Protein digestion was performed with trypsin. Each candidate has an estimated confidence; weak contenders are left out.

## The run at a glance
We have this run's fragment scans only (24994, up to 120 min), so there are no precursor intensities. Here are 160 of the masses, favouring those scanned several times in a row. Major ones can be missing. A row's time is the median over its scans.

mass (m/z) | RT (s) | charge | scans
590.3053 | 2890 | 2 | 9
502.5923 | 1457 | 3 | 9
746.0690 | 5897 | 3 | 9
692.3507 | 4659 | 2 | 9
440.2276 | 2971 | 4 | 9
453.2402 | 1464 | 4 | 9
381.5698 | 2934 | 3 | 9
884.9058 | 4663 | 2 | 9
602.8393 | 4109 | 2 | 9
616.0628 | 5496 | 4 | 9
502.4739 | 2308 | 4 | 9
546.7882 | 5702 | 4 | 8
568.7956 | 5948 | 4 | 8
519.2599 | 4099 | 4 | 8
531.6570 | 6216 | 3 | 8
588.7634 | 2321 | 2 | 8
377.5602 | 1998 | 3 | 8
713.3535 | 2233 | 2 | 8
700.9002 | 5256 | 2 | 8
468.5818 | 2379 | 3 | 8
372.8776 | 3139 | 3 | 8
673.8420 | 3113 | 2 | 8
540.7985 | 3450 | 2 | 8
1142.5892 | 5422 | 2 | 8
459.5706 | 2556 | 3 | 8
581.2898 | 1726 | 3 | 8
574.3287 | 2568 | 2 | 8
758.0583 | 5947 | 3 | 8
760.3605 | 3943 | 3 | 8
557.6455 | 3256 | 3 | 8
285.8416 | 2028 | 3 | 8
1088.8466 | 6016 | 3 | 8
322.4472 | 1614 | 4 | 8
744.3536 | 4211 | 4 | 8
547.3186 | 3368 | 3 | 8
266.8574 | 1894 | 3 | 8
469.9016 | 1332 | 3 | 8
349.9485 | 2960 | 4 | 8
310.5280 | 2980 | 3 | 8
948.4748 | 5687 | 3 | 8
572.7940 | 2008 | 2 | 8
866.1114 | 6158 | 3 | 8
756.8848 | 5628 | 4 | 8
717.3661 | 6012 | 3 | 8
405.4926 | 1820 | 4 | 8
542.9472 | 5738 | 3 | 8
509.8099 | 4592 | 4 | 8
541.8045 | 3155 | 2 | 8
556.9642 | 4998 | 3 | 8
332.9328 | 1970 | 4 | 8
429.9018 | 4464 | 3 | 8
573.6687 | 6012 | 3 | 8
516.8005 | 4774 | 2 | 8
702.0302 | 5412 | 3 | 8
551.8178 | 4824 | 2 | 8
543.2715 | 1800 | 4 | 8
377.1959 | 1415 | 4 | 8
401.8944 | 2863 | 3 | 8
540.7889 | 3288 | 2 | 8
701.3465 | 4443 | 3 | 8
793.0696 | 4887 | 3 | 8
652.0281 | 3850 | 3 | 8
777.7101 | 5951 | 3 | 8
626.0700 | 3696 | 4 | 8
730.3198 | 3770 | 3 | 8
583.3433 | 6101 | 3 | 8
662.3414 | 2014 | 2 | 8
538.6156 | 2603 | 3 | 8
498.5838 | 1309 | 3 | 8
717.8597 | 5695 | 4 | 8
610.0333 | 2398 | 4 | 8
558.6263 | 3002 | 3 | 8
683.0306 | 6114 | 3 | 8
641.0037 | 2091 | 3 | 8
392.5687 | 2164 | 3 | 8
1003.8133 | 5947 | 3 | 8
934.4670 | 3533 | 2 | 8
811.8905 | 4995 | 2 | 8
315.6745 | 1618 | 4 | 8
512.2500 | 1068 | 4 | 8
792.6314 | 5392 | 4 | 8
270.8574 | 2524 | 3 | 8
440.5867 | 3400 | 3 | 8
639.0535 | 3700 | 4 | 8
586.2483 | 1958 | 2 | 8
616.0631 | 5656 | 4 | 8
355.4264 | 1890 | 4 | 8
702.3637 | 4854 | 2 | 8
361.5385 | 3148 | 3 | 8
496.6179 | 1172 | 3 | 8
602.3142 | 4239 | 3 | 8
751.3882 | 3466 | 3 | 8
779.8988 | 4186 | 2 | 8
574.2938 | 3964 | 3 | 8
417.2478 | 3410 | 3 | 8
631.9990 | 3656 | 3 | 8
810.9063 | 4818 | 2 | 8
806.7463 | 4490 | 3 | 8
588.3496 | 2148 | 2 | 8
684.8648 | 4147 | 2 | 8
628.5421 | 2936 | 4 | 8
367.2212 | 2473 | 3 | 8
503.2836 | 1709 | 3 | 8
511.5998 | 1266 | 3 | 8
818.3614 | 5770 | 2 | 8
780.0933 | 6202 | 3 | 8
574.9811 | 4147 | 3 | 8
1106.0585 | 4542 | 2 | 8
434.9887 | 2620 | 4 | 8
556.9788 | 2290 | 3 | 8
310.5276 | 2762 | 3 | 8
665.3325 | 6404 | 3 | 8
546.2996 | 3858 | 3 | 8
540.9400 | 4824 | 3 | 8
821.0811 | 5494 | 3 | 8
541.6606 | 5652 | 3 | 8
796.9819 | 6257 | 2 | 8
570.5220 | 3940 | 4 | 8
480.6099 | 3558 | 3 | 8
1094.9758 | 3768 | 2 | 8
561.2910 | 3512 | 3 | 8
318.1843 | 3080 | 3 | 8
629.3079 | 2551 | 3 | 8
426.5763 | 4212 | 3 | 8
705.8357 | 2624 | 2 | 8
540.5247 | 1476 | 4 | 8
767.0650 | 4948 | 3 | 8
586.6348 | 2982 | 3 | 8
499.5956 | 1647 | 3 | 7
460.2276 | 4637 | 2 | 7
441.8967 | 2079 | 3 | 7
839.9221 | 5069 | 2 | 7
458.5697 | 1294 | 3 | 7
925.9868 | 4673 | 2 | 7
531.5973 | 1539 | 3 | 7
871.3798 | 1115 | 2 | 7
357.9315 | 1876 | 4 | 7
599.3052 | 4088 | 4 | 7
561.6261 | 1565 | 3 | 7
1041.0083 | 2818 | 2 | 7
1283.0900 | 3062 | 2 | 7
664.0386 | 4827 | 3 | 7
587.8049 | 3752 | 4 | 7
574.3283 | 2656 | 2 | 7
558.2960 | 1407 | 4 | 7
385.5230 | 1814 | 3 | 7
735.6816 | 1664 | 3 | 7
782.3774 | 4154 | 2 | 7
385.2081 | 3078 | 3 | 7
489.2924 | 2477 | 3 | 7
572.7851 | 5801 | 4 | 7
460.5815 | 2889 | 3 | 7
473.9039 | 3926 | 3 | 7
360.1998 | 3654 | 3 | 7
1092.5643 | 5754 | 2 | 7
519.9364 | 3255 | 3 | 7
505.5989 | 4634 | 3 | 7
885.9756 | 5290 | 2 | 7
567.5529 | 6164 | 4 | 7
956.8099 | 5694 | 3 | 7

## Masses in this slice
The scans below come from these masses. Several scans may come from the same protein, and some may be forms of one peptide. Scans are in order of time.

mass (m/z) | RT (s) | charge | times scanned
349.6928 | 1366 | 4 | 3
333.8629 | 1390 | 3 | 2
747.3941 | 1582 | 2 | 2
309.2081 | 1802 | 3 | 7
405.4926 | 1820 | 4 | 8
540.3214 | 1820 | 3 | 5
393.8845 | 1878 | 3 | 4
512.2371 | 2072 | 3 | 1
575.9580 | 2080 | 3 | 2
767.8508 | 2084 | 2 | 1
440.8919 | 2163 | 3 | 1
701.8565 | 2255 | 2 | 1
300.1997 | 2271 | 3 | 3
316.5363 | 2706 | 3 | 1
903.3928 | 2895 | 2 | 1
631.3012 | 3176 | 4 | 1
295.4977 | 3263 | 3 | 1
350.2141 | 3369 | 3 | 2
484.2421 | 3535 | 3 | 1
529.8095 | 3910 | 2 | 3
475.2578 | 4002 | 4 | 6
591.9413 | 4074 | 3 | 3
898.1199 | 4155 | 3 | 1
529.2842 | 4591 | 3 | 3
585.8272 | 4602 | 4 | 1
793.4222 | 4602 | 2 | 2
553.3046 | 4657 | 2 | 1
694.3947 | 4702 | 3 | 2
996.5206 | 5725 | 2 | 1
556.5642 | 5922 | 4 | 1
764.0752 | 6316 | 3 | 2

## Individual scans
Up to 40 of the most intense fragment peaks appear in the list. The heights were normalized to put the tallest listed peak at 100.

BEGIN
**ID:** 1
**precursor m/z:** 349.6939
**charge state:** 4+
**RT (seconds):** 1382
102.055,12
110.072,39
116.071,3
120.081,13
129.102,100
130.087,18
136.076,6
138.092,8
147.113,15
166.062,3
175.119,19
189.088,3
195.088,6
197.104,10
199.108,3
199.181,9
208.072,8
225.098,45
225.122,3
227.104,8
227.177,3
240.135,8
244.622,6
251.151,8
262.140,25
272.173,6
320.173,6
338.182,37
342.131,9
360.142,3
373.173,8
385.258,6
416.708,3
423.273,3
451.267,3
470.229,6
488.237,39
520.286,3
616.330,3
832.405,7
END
Interpreted peaks:
147.11 → y1 +K
262.14 → y2 +D
488.24 → y4 +PE
244.62 → y4^2
616.33 → y5 +K
832.41 → y7 +SE
416.71 → y7^2
338.18 → b3 +LSH
451.27 → b4 +L
129.10 → y1-18
130.09 → y1-17
373.17 → y3-18
470.23 → y4-18
320.17 → b3-18
423.27 → a4
197.10 → int(SH-28)
199.11 → int(PE-28)
199.18 → int(LL-28)
225.10 → int(SH)
227.10 → int(PE)
227.18 → int(LL)
251.15 → int(HL)
342.13 → int(PED)
102.06 → Imm-E
110.07 → Imm-H
Suggested sequence: LSHLLSEKPEDK, almost certain

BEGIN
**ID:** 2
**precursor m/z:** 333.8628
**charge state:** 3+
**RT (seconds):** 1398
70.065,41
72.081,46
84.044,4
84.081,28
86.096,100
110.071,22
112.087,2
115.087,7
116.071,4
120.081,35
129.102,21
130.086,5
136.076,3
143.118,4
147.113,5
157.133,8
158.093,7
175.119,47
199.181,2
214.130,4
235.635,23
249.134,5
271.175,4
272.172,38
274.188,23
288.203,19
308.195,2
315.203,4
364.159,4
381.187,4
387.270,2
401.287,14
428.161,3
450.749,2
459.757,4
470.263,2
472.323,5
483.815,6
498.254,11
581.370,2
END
Interpreted peaks:
175.12 → y1 +R
288.20 → y2 +I
401.29 → y3 +I
472.32 → y4 +A
381.19 → b3 +KHD
158.09 → y1-17
271.18 → y2-17
249.13 → b2-17
364.16 → b3-17
84.08 → Imm-K-17
86.10 → Imm-L/I
110.07 → Imm-H
112.09 → Imm-R-17
120.08 → Imm-F
Suggested sequence: KHDFAIIR, almost certain

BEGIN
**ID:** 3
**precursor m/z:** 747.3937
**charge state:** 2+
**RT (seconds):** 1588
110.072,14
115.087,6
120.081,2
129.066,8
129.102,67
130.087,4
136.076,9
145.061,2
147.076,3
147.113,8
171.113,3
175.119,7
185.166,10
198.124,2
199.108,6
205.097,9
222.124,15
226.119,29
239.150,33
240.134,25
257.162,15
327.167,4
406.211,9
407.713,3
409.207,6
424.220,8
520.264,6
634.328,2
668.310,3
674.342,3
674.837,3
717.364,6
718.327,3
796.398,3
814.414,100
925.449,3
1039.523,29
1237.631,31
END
Interpreted peaks:
147.11 → y1 +K
406.21 → y3 +C(cam)V
717.36 → y6 +PVD
814.41 → y7 +P
407.71 → y7^2
1039.52 → y9 +PQ
520.26 → y9^2
1237.63 → y11 +PT
257.16 → b2 +KQ
674.34 → b12^2
129.10 → y1-18
130.09 → y1-17
796.40 → y7-18
925.45 → y8-17
674.84 → y12-17^2
239.15 → b2-18
240.13 → b2-17
171.11 → int(PT-28)
198.12 → int(QP-28)
199.11 → int(PT)
226.12 → int(QP)
327.17 → int(QPT)
409.21 → int(PPVD)
424.22 → int(QPTP)
668.31 → int(PPVDC(cam)V)
Suggested sequence: KQPTPQPPVDC(cam)VK, almost certain

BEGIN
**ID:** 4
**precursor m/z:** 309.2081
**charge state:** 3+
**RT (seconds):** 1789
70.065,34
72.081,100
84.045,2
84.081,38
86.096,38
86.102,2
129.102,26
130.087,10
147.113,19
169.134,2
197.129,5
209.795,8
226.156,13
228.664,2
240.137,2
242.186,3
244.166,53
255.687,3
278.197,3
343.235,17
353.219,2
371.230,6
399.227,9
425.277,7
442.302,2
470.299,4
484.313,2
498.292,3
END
Interpreted peaks:
147.11 → y1 +K
244.17 → y2 +P
343.24 → y3 +V
442.30 → y4 +V
278.20 → y5^2 +L
242.19 → b2 +LK
371.23 → b3 +E
484.31 → b4 +L
129.10 → y1-18
130.09 → y1-17
226.16 → y2-18
425.28 → y4-17
353.22 → b3-18
169.13 → int(VP-28)
197.13 → int(VP)
470.30 → int(KELV)
70.07 → Imm-P
72.08 → Imm-V
84.05 → Imm-E-18
84.08 → Imm-K-17
86.10 → Imm-L/I
Suggested sequence: LKELVVPK, almost certain

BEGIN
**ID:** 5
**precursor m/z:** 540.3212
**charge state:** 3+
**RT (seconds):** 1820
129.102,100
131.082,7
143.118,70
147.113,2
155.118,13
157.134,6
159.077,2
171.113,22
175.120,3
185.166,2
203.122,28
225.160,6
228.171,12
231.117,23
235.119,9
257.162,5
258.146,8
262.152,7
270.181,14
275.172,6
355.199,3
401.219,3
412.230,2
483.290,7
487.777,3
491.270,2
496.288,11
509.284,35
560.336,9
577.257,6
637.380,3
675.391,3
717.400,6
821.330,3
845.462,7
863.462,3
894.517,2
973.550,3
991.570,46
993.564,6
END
Interpreted peaks:
147.11 → y1 +K
275.17 → y2 +Q
412.23 → y3 +H
509.28 → y4 +P
637.38 → y5 +K
894.52 → y8 +GSI
991.57 → y9 +P
496.29 → y9^2
560.34 → y10^2 +K
675.39 → y12^2 +MV
171.11 → b2 +GL
270.18 → b3 +V
401.22 → b4 +M
129.10 → y1-18
257.16 → y2-18
258.15 → y2-17
491.27 → y4-18
487.78 → y9-17^2
143.12 → a2
203.12 → int(VM-28)
228.17 → int(VK)
231.12 → int(VM)
235.12 → int(PH)
355.20 → int(PGSI)
483.29 → int(PGSIK)
Suggested sequence: GLVMVKPGSIKPHQK, almost certain

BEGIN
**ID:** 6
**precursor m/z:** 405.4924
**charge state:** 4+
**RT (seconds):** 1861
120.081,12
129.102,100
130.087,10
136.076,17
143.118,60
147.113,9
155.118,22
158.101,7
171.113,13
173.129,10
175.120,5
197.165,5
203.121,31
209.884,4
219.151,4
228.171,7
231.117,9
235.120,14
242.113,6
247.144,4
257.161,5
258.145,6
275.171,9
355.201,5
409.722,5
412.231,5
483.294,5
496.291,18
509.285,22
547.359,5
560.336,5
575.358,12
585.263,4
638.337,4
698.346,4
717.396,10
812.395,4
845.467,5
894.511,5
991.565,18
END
The same neutral mass as scan 5, in a different charge state. The peaks in common include scan 5's y1, y2, y3, y4, y8, y9, y9^2 and y10^2.
Interpreted peaks:
147.11 → y1 +K
275.17 → y2 +Q
412.23 → y3 +H
509.29 → y4 +P
894.51 → y8
991.57 → y9 +P
496.29 → y9^2
560.34 → y10^2 +K
171.11 → b2 +GL
129.10 → y1-18
130.09 → y1-17
257.16 → y2-18
258.15 → y2-17
143.12 → a2
242.11 → int(PGS)
483.29 → int(PGSIK)
Suggested sequence: GLVMVKPGSIKPHQK, almost certain

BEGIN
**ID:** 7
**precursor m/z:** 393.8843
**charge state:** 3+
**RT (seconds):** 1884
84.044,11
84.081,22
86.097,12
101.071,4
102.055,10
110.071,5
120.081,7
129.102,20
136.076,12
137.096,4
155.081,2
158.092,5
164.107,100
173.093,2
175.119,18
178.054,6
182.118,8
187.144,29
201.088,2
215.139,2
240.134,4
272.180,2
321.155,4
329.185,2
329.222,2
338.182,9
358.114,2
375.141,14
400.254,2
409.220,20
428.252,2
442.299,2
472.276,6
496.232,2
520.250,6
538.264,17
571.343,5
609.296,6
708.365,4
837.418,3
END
Interpreted peaks:
175.12 → y1 +R
338.18 → y2 +Y
409.22 → y3 +A
538.26 → y4 +E
609.30 → y5 +A
708.37 → y6 +V
837.42 → y7 +E
215.14 → b2 +TI
472.28 → b4 +KE
571.34 → b5 +V
158.09 → y1-17
321.16 → y2-17
520.25 → y4-18
187.14 → a2
173.09 → int(AE-28)
201.09 → int(AE)
428.25 → int(KEVA)
84.04 → Imm-E-18
84.08 → Imm-K-17
86.10 → Imm-L/I
102.06 → Imm-E
136.08 → Imm-Y
Suggested sequence: TIKEVAEAYR, almost certain

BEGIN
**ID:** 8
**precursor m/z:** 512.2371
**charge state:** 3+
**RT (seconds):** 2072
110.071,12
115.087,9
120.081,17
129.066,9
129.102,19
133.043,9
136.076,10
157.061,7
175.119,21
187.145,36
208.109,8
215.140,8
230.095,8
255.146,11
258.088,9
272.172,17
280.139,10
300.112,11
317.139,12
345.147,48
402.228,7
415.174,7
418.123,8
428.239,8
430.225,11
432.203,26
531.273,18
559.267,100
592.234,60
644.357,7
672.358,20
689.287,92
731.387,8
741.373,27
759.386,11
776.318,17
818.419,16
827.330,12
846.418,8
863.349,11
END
Interpreted peaks:
175.12 → y1 +R
272.17 → y2 +P
432.20 → y3 +C(cam)
592.23 → y4 +C(cam)
689.29 → y5 +P
345.15 → y5^2
776.32 → y6 +S
863.35 → y7 +S
317.14 → b2 +C(cam)R
430.23 → b3 +I
559.27 → b4 +E
280.14 → b4^2
672.36 → b5 +I
759.39 → b6 +S
846.42 → b7 +S
255.15 → y2-17
415.17 → y3-17
300.11 → b2-17
741.37 → b6-18
133.04 → a1
402.23 → a3
531.27 → a4
644.36 → a5
731.39 → a6
818.42 → a7
418.12 → int(PC(cam)C(cam))
Suggested sequence: C(cam)RIEISSPC(cam)C(cam)PR, almost certain

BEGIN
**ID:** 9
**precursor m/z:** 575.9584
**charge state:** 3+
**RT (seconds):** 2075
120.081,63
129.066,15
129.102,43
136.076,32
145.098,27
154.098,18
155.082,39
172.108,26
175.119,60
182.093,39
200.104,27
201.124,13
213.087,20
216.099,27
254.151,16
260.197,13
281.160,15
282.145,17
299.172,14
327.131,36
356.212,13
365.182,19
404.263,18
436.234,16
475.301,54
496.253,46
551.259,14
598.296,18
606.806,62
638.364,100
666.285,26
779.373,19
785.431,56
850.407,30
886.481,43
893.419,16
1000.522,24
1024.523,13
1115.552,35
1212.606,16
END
Interpreted peaks:
175.12 → y1 +R
1212.61 → y9
606.81 → y9^2
200.10 → b2 +QA
598.30 → y9-17^2
182.09 → b2-18
496.25 → b5-18
172.11 → a2
120.08 → Imm-F
Suggested sequence: QATGRFEEDFIEKR, about even

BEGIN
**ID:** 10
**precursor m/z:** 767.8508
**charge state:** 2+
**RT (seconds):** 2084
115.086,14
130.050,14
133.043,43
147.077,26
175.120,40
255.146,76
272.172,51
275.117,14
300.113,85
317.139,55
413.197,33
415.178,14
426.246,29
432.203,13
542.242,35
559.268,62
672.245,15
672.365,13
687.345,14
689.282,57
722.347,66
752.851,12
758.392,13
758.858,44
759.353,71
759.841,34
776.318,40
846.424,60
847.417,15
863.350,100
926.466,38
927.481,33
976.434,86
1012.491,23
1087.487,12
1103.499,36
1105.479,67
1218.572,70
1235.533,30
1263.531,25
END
Same neutral mass as scan 8, at another charge and at about the same time. Recurring here: scan 8's b2, b4, y1, y2, y3, y5, y6 and y7.
Interpreted peaks:
175.12 → y1 +R
272.17 → y2 +P
432.20 → y3 +C(cam)
689.28 → y5 +PC(cam)
776.32 → y6 +S
863.35 → y7 +S
976.43 → y8 +I
1105.48 → y9 +E
1218.57 → y10 +I
317.14 → b2 +C(cam)R
559.27 → b4 +IE
1103.50 → b9
1263.53 → b10 +C(cam)
255.15 → y2-17
415.18 → y3-17
300.11 → b2-17
413.20 → b3-17
542.24 → b4-17
133.04 → a1
1235.53 → a10
Suggested sequence: C(cam)RIEISSPC(cam)C(cam)PR, almost certain

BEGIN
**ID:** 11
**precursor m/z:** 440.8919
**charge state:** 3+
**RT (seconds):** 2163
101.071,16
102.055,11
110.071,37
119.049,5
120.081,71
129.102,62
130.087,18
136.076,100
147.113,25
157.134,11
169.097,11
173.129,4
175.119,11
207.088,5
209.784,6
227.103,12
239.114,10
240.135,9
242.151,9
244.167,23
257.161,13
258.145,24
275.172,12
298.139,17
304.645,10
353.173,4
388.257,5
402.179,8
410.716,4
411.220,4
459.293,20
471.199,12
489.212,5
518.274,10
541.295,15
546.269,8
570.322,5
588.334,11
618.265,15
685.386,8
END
Interpreted peaks:
147.11 → y1 +K
275.17 → y2 +Q
388.26 → y3 +L
459.29 → y4 +A
588.33 → y5 +E
685.39 → y6 +P
402.18 → b3 +YTH
489.21 → b4 +S
129.10 → y1-18
130.09 → y1-17
257.16 → y2-18
258.15 → y2-17
570.32 → y5-18
471.20 → b4-18
618.27 → b5-18
227.10 → int(PE)
239.11 → int(TH)
242.15 → int(LQ)
298.14 → int(PEA)
101.07 → Imm-Q
102.06 → Imm-E
110.07 → Imm-H
120.08 → Imm-F
136.08 → Imm-Y
Suggested sequence: YTHSFPEALQK, almost certain

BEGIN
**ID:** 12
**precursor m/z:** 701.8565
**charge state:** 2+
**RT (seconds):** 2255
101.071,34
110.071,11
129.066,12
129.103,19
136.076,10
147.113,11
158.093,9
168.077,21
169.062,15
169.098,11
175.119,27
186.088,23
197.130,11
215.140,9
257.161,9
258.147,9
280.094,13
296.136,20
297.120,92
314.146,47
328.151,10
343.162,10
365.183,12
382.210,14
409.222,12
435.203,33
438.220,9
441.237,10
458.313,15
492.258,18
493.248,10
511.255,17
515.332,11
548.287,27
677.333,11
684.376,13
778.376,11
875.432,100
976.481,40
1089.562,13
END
Interpreted peaks:
147.11 → y1 +K
435.20 → y3 +C(cam)Q
548.29 → y4 +L
677.33 → y5 +E
778.38 → y6 +T
875.43 → y7 +P
438.22 → y7^2
976.48 → y8 +T
1089.56 → y9 +I
186.09 → b2 +QG
314.15 → b3 +Q
129.10 → y1-18
257.16 → y2-18
258.15 → y2-17
168.08 → b2-18
169.06 → b2-17
296.14 → b3-18
297.12 → b3-17
409.22 → b4-18
511.26 → b5-17
101.07 → a1
158.09 → a2
197.13 → int(IT-18)
215.14 → int(IT)
328.15 → int(PTE)
441.24 → int(PTEL)
Suggested sequence: QGQITPTELC(cam)QK, almost certain

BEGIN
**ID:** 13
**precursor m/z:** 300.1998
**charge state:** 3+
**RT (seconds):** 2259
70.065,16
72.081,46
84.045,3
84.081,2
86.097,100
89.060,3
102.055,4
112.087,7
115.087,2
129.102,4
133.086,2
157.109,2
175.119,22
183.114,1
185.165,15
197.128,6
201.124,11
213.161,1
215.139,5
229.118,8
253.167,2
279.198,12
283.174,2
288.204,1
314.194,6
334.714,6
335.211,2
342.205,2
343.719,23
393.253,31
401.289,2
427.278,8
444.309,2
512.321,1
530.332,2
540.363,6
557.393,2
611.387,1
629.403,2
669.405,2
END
Interpreted peaks:
175.12 → y1 +R
444.31 → y3 +LR
557.39 → y4 +L
279.20 → y4^2
343.72 → y5^2 +E
393.25 → y6^2 +V
213.16 → b2 +LV
342.21 → b3 +E
157.11 → y1-18
314.19 → y2-17
427.28 → y3-17
540.36 → y4-17
669.41 → y5-17
334.71 → y5-18^2
335.21 → y5-17^2
185.17 → a2
201.12 → int(VE-28)
229.12 → int(VE)
512.32 → int(ELLR)
72.08 → Imm-V
84.05 → Imm-E-18
86.10 → Imm-L/I
102.06 → Imm-E
112.09 → Imm-R-17
Suggested sequence: LVELLRR, almost certain

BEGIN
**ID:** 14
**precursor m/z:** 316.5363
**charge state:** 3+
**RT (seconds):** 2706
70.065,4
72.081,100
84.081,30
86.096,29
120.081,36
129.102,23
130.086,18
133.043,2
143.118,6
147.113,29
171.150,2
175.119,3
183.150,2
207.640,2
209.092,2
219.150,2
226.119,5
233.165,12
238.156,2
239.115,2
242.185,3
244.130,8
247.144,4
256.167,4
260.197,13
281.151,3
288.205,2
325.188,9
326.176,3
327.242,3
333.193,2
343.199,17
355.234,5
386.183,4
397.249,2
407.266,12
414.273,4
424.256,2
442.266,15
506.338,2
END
Interpreted peaks:
147.11 → y1 +K
260.20 → y2 +L
407.27 → y3 +F
506.34 → y4 +V
244.13 → b2 +DK
343.20 → b3 +V
442.27 → b4 +V
129.10 → y1-18
130.09 → y1-17
242.19 → y2-18
226.12 → b2-18
325.19 → b3-18
326.18 → b3-17
424.26 → b4-18
414.27 → a4
219.15 → int(VF-28)
247.14 → int(VF)
327.24 → int(KVV)
72.08 → Imm-V
84.08 → Imm-K-17
86.10 → Imm-L/I
120.08 → Imm-F
Suggested sequence: DKVVVFLK, almost certain

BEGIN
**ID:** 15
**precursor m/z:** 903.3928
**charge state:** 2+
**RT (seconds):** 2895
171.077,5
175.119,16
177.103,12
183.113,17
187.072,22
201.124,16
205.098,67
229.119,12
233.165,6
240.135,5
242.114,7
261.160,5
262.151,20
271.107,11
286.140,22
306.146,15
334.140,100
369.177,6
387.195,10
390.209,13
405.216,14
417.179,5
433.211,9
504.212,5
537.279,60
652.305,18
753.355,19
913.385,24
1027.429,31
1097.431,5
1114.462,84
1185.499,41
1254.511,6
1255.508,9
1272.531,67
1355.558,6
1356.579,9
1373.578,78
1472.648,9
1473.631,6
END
Interpreted peaks:
175.12 → y1 +R
262.15 → y2 +S
390.21 → y3 +Q
537.28 → y4 +F
652.31 → y5 +D
753.36 → y6 +T
913.39 → y7 +C(cam)
1027.43 → y8 +N
1114.46 → y9 +S
1185.50 → y10 +A
1272.53 → y11 +S
1373.58 → y12 +T
1472.65 → y13 +V
205.10 → b2 +FG
334.14 → b3 +E
433.21 → b4 +V
1097.43 → y9-17
1254.51 → y11-18
1255.51 → y11-17
1355.56 → y12-18
177.10 → a2
306.15 → a3
405.22 → a4
183.11 → int(VT-18)
187.07 → int(GE)
201.12 → int(VT)
229.12 → int(EV)
286.14 → int(GEV)
Suggested sequence: FGEVTSASNC(cam)TDFQSR, almost certain

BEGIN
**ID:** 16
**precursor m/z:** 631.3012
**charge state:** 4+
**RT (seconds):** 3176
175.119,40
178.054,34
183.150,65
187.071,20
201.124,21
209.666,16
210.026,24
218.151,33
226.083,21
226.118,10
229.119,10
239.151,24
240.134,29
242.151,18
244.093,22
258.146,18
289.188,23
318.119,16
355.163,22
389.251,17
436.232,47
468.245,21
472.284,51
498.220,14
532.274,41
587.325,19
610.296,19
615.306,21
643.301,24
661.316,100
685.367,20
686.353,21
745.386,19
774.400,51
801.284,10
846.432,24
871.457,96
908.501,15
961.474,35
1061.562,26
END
Interpreted peaks:
218.15 → y2 +AK
289.19 → y3 +A
532.27 → y5 +NE
661.32 → y6 +E
774.40 → y7 +I
871.46 → y8 +P
436.23 → y8^2
201.12 → y2-17
643.30 → y6-18
239.15 → b2-18
240.13 → b2-17
355.16 → b3-17
468.25 → b4-17
685.37 → b6-18
686.35 → b6-17
226.08 → int(EN-18)
229.12 → int(DI)
244.09 → int(EN)
Suggested sequence: QKDIFAMDDKSENEPIENEAAK, highly likely

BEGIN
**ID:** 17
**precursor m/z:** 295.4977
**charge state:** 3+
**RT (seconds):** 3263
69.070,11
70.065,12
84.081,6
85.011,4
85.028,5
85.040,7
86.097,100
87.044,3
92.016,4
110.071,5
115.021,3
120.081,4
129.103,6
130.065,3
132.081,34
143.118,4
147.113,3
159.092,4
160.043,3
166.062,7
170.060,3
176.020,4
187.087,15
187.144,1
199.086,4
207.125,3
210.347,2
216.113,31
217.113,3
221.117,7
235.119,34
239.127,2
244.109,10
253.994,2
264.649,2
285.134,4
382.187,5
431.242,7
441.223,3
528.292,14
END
Interpreted peaks:
147.11 → y1 +K
431.24 → y3 +HF
528.29 → y4 +P
264.65 → y4^2
129.10 → y1-18
143.12 → a2
207.13 → int(PH-28)
216.11 → int(GW-28)
235.12 → int(PH)
244.11 → int(GW)
285.13 → int(HF)
382.19 → int(PHF)
70.07 → Imm-P
84.08 → Imm-K-17
86.10 → Imm-L/I
110.07 → Imm-H
120.08 → Imm-F
159.09 → Imm-W
Suggested sequence: IGWPHFK, highly likely

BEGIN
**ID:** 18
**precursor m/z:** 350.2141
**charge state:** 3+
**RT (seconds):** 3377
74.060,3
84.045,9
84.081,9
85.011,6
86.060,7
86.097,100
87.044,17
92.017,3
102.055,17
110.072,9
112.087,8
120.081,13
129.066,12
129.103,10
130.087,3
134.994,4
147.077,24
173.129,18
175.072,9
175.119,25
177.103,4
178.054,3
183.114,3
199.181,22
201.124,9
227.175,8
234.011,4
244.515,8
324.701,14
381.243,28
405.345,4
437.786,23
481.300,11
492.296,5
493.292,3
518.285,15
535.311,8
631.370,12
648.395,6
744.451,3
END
Interpreted peaks:
175.12 → y1 +R
535.31 → y4 +GFR
648.40 → y5 +L
324.70 → y5^2
381.24 → y6^2 +L
437.79 → y7^2 +L
481.30 → y8^2 +S
175.07 → b2 +SS
518.29 → y4-17
631.37 → y5-17
744.45 → y6-17
147.08 → a2
173.13 → int(SL-28)
183.11 → int(SL-18)
199.18 → int(LL-28)
201.12 → int(SL)
227.18 → int(LL)
86.10 → Imm-L/I
112.09 → Imm-R-17
120.08 → Imm-F
Suggested sequence: SSLLLGFRR, almost certain

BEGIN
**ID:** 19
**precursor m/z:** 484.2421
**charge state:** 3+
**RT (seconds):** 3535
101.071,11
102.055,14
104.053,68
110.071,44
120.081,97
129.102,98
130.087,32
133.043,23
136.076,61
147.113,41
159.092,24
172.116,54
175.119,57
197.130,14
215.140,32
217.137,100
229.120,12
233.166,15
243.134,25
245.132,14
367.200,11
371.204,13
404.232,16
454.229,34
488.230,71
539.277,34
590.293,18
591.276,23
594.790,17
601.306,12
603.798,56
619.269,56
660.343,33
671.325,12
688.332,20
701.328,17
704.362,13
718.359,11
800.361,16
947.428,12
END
Interpreted peaks:
175.12 → y1 +R
539.28 → y8^2
603.80 → y9^2 +E
660.34 → y10^2 +L
245.13 → b2 +ML
671.33 → y5-17
800.36 → y6-17
947.43 → y7-17
594.79 → y9-18^2
217.14 → a2
101.07 → Imm-Q
102.06 → Imm-E
104.05 → Imm-M
120.08 → Imm-F
Suggested sequence: MLELFEQNRDR, highly likely

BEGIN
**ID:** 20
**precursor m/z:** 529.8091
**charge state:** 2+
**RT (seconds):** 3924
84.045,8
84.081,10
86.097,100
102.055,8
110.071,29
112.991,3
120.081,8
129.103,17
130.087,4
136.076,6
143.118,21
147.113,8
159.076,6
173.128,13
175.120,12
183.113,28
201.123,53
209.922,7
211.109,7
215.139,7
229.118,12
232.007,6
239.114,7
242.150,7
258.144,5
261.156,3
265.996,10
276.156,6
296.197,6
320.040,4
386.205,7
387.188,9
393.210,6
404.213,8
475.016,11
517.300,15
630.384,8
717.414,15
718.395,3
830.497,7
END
Interpreted peaks:
147.11 → y1 +K
276.16 → y2 +E
404.21 → y3 +Q
517.30 → y4 +L
630.38 → y5 +L
717.41 → y6 +S
830.50 → y7 +L
229.12 → b2 +EV
129.10 → y1-18
130.09 → y1-17
258.14 → y2-18
386.21 → y3-18
387.19 → y3-17
211.11 → b2-18
102.06 → a1
201.12 → a2
242.15 → int(LQ)
84.05 → Imm-E-18
84.08 → Imm-K-17
86.10 → Imm-L/I
Suggested sequence: EVLSLLQEK, almost certain

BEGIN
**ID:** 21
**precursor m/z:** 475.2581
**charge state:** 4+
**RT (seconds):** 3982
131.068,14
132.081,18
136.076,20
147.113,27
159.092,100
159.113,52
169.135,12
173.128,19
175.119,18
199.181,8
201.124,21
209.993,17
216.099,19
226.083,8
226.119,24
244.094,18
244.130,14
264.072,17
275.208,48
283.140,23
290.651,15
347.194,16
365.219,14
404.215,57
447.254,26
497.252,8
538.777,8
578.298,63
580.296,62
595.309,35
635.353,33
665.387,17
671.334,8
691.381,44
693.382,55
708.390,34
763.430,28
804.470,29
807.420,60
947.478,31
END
Interpreted peaks:
147.11 → y1 +K
275.21 → y2 +K
447.25 → y4 +GD
578.30 → y5 +M
691.38 → y6 +I
804.47 → y7 +L
580.30 → b6
290.65 → b6^2
693.38 → b7 +I
347.19 → b7^2
807.42 → b8 +N
404.22 → b8^2
497.25 → b9^2 +W
538.78 → b10-18^2
665.39 → a7
216.10 → int(GAS)
244.13 → int(DK)
159.09 → Imm-W
Suggested sequence: HRGASAINWTLIMGDKK, almost certain

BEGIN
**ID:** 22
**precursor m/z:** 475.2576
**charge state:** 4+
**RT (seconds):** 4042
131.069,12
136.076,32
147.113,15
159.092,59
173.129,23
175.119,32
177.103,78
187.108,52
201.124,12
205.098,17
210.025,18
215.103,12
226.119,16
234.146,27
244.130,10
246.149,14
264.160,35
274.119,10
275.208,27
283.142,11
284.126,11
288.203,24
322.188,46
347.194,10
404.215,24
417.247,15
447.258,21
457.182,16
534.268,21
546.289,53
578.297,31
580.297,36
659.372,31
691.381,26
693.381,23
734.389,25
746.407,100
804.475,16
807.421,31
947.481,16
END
Same precursor as scan 21. The peaks in common include scan 21's b8, b8^2, y1, y2, y4, y5, y6 and y7.
Interpreted peaks:
147.11 → y1 +K
275.21 → y2 +K
447.26 → y4 +GD
578.30 → y5 +M
691.38 → y6 +I
804.48 → y7 +L
580.30 → b6
693.38 → b7 +I
347.19 → b7^2
807.42 → b8 +N
404.22 → b8^2
187.11 → y3-17^2
159.09 → Imm-W
Suggested sequence: HRGASAINWTLIMGDKK, almost certain
Likely interfering peptide: GFSLEELR, charge 2, m/z 475.75; its peaks: y1 175.12, b2 205.10, y2 288.20, y3 417.25, y4 546.29, y5 659.37, y6 746.41

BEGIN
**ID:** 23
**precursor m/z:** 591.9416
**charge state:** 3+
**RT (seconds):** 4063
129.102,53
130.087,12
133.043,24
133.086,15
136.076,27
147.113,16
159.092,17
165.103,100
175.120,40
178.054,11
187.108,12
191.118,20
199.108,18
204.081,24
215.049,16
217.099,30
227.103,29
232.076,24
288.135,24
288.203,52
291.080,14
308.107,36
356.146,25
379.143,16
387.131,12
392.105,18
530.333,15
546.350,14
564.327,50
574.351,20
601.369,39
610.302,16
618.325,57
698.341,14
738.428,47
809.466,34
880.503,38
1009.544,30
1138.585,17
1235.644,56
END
Interpreted peaks:
175.12 → y1 +R
288.20 → y2 +L
530.33 → y4 +LE
601.37 → y5 +A
738.43 → y6 +H
809.47 → y7 +A
880.50 → y8 +A
1009.54 → y9 +E
1138.59 → y10 +E
1235.64 → y11 +P
618.33 → y11^2
698.34 → y12^2 +C(cam)
308.11 → b2 +FC(cam)
379.14 → b3 +A
199.11 → int(PE-28)
204.08 → int(C(cam)A-28)
227.10 → int(PE)
232.08 → int(C(cam)A)
356.15 → int(PEE)
392.11 → int(C(cam)AC(cam))
133.04 → Imm-C(cam)
Suggested sequence: FC(cam)AC(cam)PEEAAHALELR, almost certain

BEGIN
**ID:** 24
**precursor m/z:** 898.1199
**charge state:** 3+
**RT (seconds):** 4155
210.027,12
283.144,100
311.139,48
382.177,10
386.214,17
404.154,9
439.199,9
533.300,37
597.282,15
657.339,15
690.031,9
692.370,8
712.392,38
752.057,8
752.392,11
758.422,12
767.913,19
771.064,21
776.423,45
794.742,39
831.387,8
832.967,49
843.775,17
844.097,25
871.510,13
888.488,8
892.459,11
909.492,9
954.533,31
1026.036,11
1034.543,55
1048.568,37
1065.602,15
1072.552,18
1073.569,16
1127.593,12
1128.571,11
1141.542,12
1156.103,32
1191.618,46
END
Interpreted peaks:
386.21 → y3 +PNR
1065.60 → y9
533.30 → y9^2
712.39 → y13^2
776.42 → y14^2 +Q
832.97 → y15^2 +I
954.53 → y17^2 +DK
1034.54 → y18^2 +C(cam)
1127.59 → y19^2 +W
1156.10 → y20^2 +G
771.06 → y20^3
1191.62 → y21^2 +A
794.74 → y21^3
311.14 → b2 +YF
382.18 → b3 +A
439.20 → b4 +G
1048.57 → y9-17
767.91 → y14-17^2
1026.04 → y18-17^2
283.14 → a2
Suggested sequence: YFAGWC(cam)DKIQGSTIPINQARPNR, highly likely

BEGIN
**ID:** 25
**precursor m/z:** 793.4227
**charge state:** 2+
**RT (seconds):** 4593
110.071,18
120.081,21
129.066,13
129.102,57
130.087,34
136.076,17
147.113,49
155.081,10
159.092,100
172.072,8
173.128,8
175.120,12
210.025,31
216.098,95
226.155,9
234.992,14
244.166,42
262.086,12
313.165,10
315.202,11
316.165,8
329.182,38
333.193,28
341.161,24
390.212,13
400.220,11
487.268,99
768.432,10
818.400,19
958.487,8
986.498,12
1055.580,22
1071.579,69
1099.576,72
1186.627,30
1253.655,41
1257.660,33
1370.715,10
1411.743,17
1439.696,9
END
Interpreted peaks:
147.11 → y1 +K
333.19 → y2 +W
390.21 → y3 +G
487.27 → y4 +P
1055.58 → y9
1186.63 → y10 +M
1257.66 → y11 +A
216.10 → b2 +TN
329.18 → b3 +L
400.22 → b4 +A
818.40 → b7 +MMR
986.50 → b9 +PA
1099.58 → b10 +L
1253.66 → b12 +PG
129.10 → y1-18
130.09 → y1-17
316.17 → y2-17
1071.58 → a10
155.08 → int(PG)
341.16 → int(PGW)
159.09 → Imm-W
Suggested sequence: TNLAMMRPALPGWK, almost certain

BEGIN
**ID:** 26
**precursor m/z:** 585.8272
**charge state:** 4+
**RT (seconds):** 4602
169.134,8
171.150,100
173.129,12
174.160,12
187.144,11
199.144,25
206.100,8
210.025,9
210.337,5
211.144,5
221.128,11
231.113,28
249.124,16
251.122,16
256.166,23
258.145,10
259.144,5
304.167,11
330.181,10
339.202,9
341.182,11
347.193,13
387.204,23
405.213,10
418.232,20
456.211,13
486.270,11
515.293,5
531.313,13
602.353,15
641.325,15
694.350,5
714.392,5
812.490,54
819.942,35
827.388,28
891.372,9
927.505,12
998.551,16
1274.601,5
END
Interpreted peaks:
347.19 → y3 +AEK
418.23 → y4 +A
531.31 → y5 +L
602.35 → y6 +A
812.49 → y8 +PL
927.51 → y9 +D
998.55 → y10 +A
819.94 → y16^2
199.14 → b2 +VV
256.17 → b3 +G
258.15 → y2-18
171.15 → a2
211.14 → int(PL)
221.13 → int(FT-28)
231.11 → int(FT-18)
249.12 → int(FT)
304.17 → int(GVF)
341.18 → int(PDK)
405.21 → int(GVFT)
456.21 → int(PDKD)
641.33 → int(PDKDGK)
Suggested sequence: VVGVFTVPDKDGKADPLALAAEK, highly likely

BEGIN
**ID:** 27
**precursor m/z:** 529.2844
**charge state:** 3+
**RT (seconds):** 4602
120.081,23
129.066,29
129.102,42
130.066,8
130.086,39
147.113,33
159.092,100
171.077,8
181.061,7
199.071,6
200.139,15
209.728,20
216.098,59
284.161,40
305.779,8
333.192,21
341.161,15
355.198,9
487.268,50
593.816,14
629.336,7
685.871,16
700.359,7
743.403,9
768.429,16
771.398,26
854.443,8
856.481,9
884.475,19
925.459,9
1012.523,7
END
The same neutral mass as scan 25, in a different charge state and at about the same time. The peaks in common include that scan's b2, y1, y2 and y4.
Interpreted peaks:
147.11 → y1 +K
333.19 → y2 +W
487.27 → y4 +PG
593.82 → y10^2
629.34 → y11^2 +A
685.87 → y12^2 +L
216.10 → b2 +TN
129.10 → y1-18
130.09 → y1-17
199.07 → b2-17
341.16 → int(PGW)
159.09 → Imm-W
Suggested sequence: TNLAMMRPALPGWK, almost certain

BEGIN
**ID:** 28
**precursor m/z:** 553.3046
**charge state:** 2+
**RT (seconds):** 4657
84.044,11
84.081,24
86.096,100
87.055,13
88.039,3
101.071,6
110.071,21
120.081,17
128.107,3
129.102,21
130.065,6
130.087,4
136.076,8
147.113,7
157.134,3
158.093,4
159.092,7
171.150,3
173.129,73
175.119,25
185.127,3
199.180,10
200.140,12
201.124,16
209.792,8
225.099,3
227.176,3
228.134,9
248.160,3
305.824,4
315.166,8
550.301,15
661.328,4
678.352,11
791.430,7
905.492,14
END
Interpreted peaks:
175.12 → y1 +R
550.30 → y4 +FLD
678.35 → y5 +Q
791.43 → y6 +L
905.49 → y7 +N
201.12 → b2 +SI
315.17 → b3 +N
158.09 → y1-17
661.33 → y5-17
173.13 → a2
200.14 → int(IN-28)
228.13 → int(IN)
84.04 → Imm-Q-17
86.10 → Imm-L/I
87.06 → Imm-N
88.04 → Imm-D
101.07 → Imm-Q
120.08 → Imm-F
Suggested sequence: SINLQFLDR, almost certain

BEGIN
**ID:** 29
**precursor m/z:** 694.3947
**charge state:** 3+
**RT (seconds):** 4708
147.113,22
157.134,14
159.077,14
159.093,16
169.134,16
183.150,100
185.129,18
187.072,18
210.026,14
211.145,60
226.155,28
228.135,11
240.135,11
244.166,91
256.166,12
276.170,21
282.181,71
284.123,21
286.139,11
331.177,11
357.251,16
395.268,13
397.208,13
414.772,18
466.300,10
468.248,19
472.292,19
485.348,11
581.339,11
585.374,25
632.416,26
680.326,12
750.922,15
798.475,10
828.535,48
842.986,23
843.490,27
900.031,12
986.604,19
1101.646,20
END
Interpreted peaks:
147.11 → y1 +K
244.17 → y2 +P
357.25 → y3 +L
485.35 → y4 +K
632.42 → y5 +F
828.54 → y7 +PV
414.77 → y7^2
986.60 → y9 +GT
1101.65 → y10 +D
750.92 → y14^2
842.99 → y16^2 +AL
187.07 → b2 +AD
284.12 → b3 +P
397.21 → b4 +L
468.25 → b5 +A
581.34 → b6 +L
226.16 → y2-18
798.48 → y15-18^2
159.08 → a2
157.13 → int(LA-28)
183.15 → int(PL-28)
185.13 → int(LA)
211.15 → int(PL)
256.17 → int(ALA)
276.17 → int(FK)
282.18 → int(PLA)
395.27 → int(PLAL)
466.30 → int(PLALA)
472.29 → int(PVFK)
585.37 → int(PVFKL)
843.49 → y16^2+i
Suggested sequence: ADPLALAAEKDGTPVFKLPK, almost certain

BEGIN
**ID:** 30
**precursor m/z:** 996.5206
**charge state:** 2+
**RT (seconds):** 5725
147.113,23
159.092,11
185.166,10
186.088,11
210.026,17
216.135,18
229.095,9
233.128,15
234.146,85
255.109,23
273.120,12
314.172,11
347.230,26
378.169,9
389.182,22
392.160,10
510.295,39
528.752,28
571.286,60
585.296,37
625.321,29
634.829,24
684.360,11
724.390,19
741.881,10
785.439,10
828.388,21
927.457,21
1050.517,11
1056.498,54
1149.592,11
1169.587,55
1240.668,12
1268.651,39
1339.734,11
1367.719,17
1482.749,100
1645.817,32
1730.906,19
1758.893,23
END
Interpreted peaks:
147.11 → y1 +K
234.15 → y2 +S
347.23 → y3 +I
510.30 → y4 +Y
625.32 → y5 +D
724.39 → y6 +V
571.29 → b5
828.39 → b7 +QE
927.46 → b8 +V
1056.50 → b9 +E
528.75 → b9^2
1169.59 → b10 +L
585.30 → b10^2
1268.65 → b11 +V
634.83 → b11^2
1367.72 → b12 +V
684.36 → b12^2
1482.75 → b13 +D
741.88 → b13^2
1645.82 → b14 +Y
1758.89 → b15 +I
216.14 → y2-18
1339.73 → a12
1730.91 → a15
314.17 → int(VVD)
378.17 → int(VDY)
Suggested sequence: LRGEDQEVELVVDYISK, almost certain

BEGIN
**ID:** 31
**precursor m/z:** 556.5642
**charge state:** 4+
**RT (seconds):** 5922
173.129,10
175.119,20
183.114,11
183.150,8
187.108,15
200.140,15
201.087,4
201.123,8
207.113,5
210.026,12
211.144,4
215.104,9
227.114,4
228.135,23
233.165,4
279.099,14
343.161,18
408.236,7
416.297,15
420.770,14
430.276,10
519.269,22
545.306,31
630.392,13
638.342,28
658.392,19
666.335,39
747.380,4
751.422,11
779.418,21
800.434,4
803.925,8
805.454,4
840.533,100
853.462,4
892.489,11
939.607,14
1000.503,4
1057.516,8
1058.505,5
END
Interpreted peaks:
175.12 → y1 +R
416.30 → y3 +KI
630.39 → y5 +VD
840.53 → y7 +PI
420.77 → y7^2
939.61 → y8 +V
519.27 → b4
666.34 → b5 +F
779.42 → b6 +L
1057.52 → b8 +YD
200.14 → y3-17^2
227.11 → b2-17
638.34 → a5
751.42 → a6
183.15 → int(PI-28)
187.11 → int(DV-28)
211.14 → int(PI)
215.10 → int(DV)
228.14 → int(VQ)
279.10 → int(YD)
343.16 → int(DVQ)
Suggested sequence: SRFQFLYDVQVPIVDKIR, almost certain

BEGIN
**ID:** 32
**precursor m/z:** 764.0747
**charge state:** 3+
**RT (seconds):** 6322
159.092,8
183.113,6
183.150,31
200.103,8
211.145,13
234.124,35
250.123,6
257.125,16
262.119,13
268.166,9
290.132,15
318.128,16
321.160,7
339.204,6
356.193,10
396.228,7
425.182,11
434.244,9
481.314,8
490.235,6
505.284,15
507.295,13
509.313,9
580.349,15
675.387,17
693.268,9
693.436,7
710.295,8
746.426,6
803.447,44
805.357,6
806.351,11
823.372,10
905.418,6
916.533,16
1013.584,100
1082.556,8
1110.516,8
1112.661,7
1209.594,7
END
Interpreted peaks:
250.12 → y2 +CK
321.16 → y3 +A
434.24 → y4 +L
505.28 → y5 +A
675.39 → y7 +GI
746.43 → y8 +A
803.45 → y9 +G
916.53 → y10 +L
1013.58 → y11 +P
507.30 → y11^2
1112.66 → y12 +V
262.12 → b2 +NF
425.18 → b3 +Y
710.30 → b7
823.37 → b8 +I
693.27 → b7-17
805.36 → b8-18
806.35 → b8-17
905.42 → b9-17
234.12 → a2
183.15 → int(PL-28)
200.10 → int(AQ)
211.15 → int(PL)
257.13 → int(GAQ)
268.17 → int(PLG)
339.20 → int(PLGA)
356.19 → int(VGAQ)
396.23 → int(AQVP)
509.31 → int(PLGAGI)
Suggested sequence: NFYGGNGIVGAQVPLGAGIALACK, almost certain

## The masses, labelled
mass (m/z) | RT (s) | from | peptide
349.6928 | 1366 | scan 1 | LSHLLSEKPEDK
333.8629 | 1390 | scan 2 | KHDFAIIR
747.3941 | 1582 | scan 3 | KQPTPQPPVDC(cam)VK
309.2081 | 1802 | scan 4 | LKELVVPK
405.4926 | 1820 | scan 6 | GLVMVKPGSIKPHQK
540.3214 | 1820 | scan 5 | GLVMVKPGSIKPHQK
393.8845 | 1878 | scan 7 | TIKEVAEAYR
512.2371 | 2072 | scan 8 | C(cam)RIEISSPC(cam)C(cam)PR
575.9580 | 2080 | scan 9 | QATGRFEEDFIEKR (uncertain)
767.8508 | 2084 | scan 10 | C(cam)RIEISSPC(cam)C(cam)PR
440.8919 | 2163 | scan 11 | YTHSFPEALQK
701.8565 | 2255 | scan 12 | QGQITPTELC(cam)QK
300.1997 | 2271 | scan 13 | LVELLRR
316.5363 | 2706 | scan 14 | DKVVVFLK
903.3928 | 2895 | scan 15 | FGEVTSASNC(cam)TDFQSR
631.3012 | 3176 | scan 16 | QKDIFAMDDKSENEPIENEAAK
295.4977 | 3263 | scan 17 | IGWPHFK
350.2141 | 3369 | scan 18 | SSLLLGFRR
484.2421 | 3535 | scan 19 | MLELFEQNRDR
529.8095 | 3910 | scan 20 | EVLSLLQEK
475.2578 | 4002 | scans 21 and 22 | HRGASAINWTLIMGDKK
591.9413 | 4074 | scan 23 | FC(cam)AC(cam)PEEAAHALELR
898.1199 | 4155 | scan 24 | YFAGWC(cam)DKIQGSTIPINQARPNR
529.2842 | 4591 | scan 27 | TNLAMMRPALPGWK
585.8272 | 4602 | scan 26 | VVGVFTVPDKDGKADPLALAAEK
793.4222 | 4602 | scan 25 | TNLAMMRPALPGWK
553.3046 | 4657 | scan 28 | SINLQFLDR
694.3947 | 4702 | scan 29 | ADPLALAAEKDGTPVFKLPK
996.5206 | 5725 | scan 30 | LRGEDQEVELVVDYISK
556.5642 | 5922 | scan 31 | SRFQFLYDVQVPIVDKIR
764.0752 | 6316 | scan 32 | NFYGGNGIVGAQVPLGAGIALACK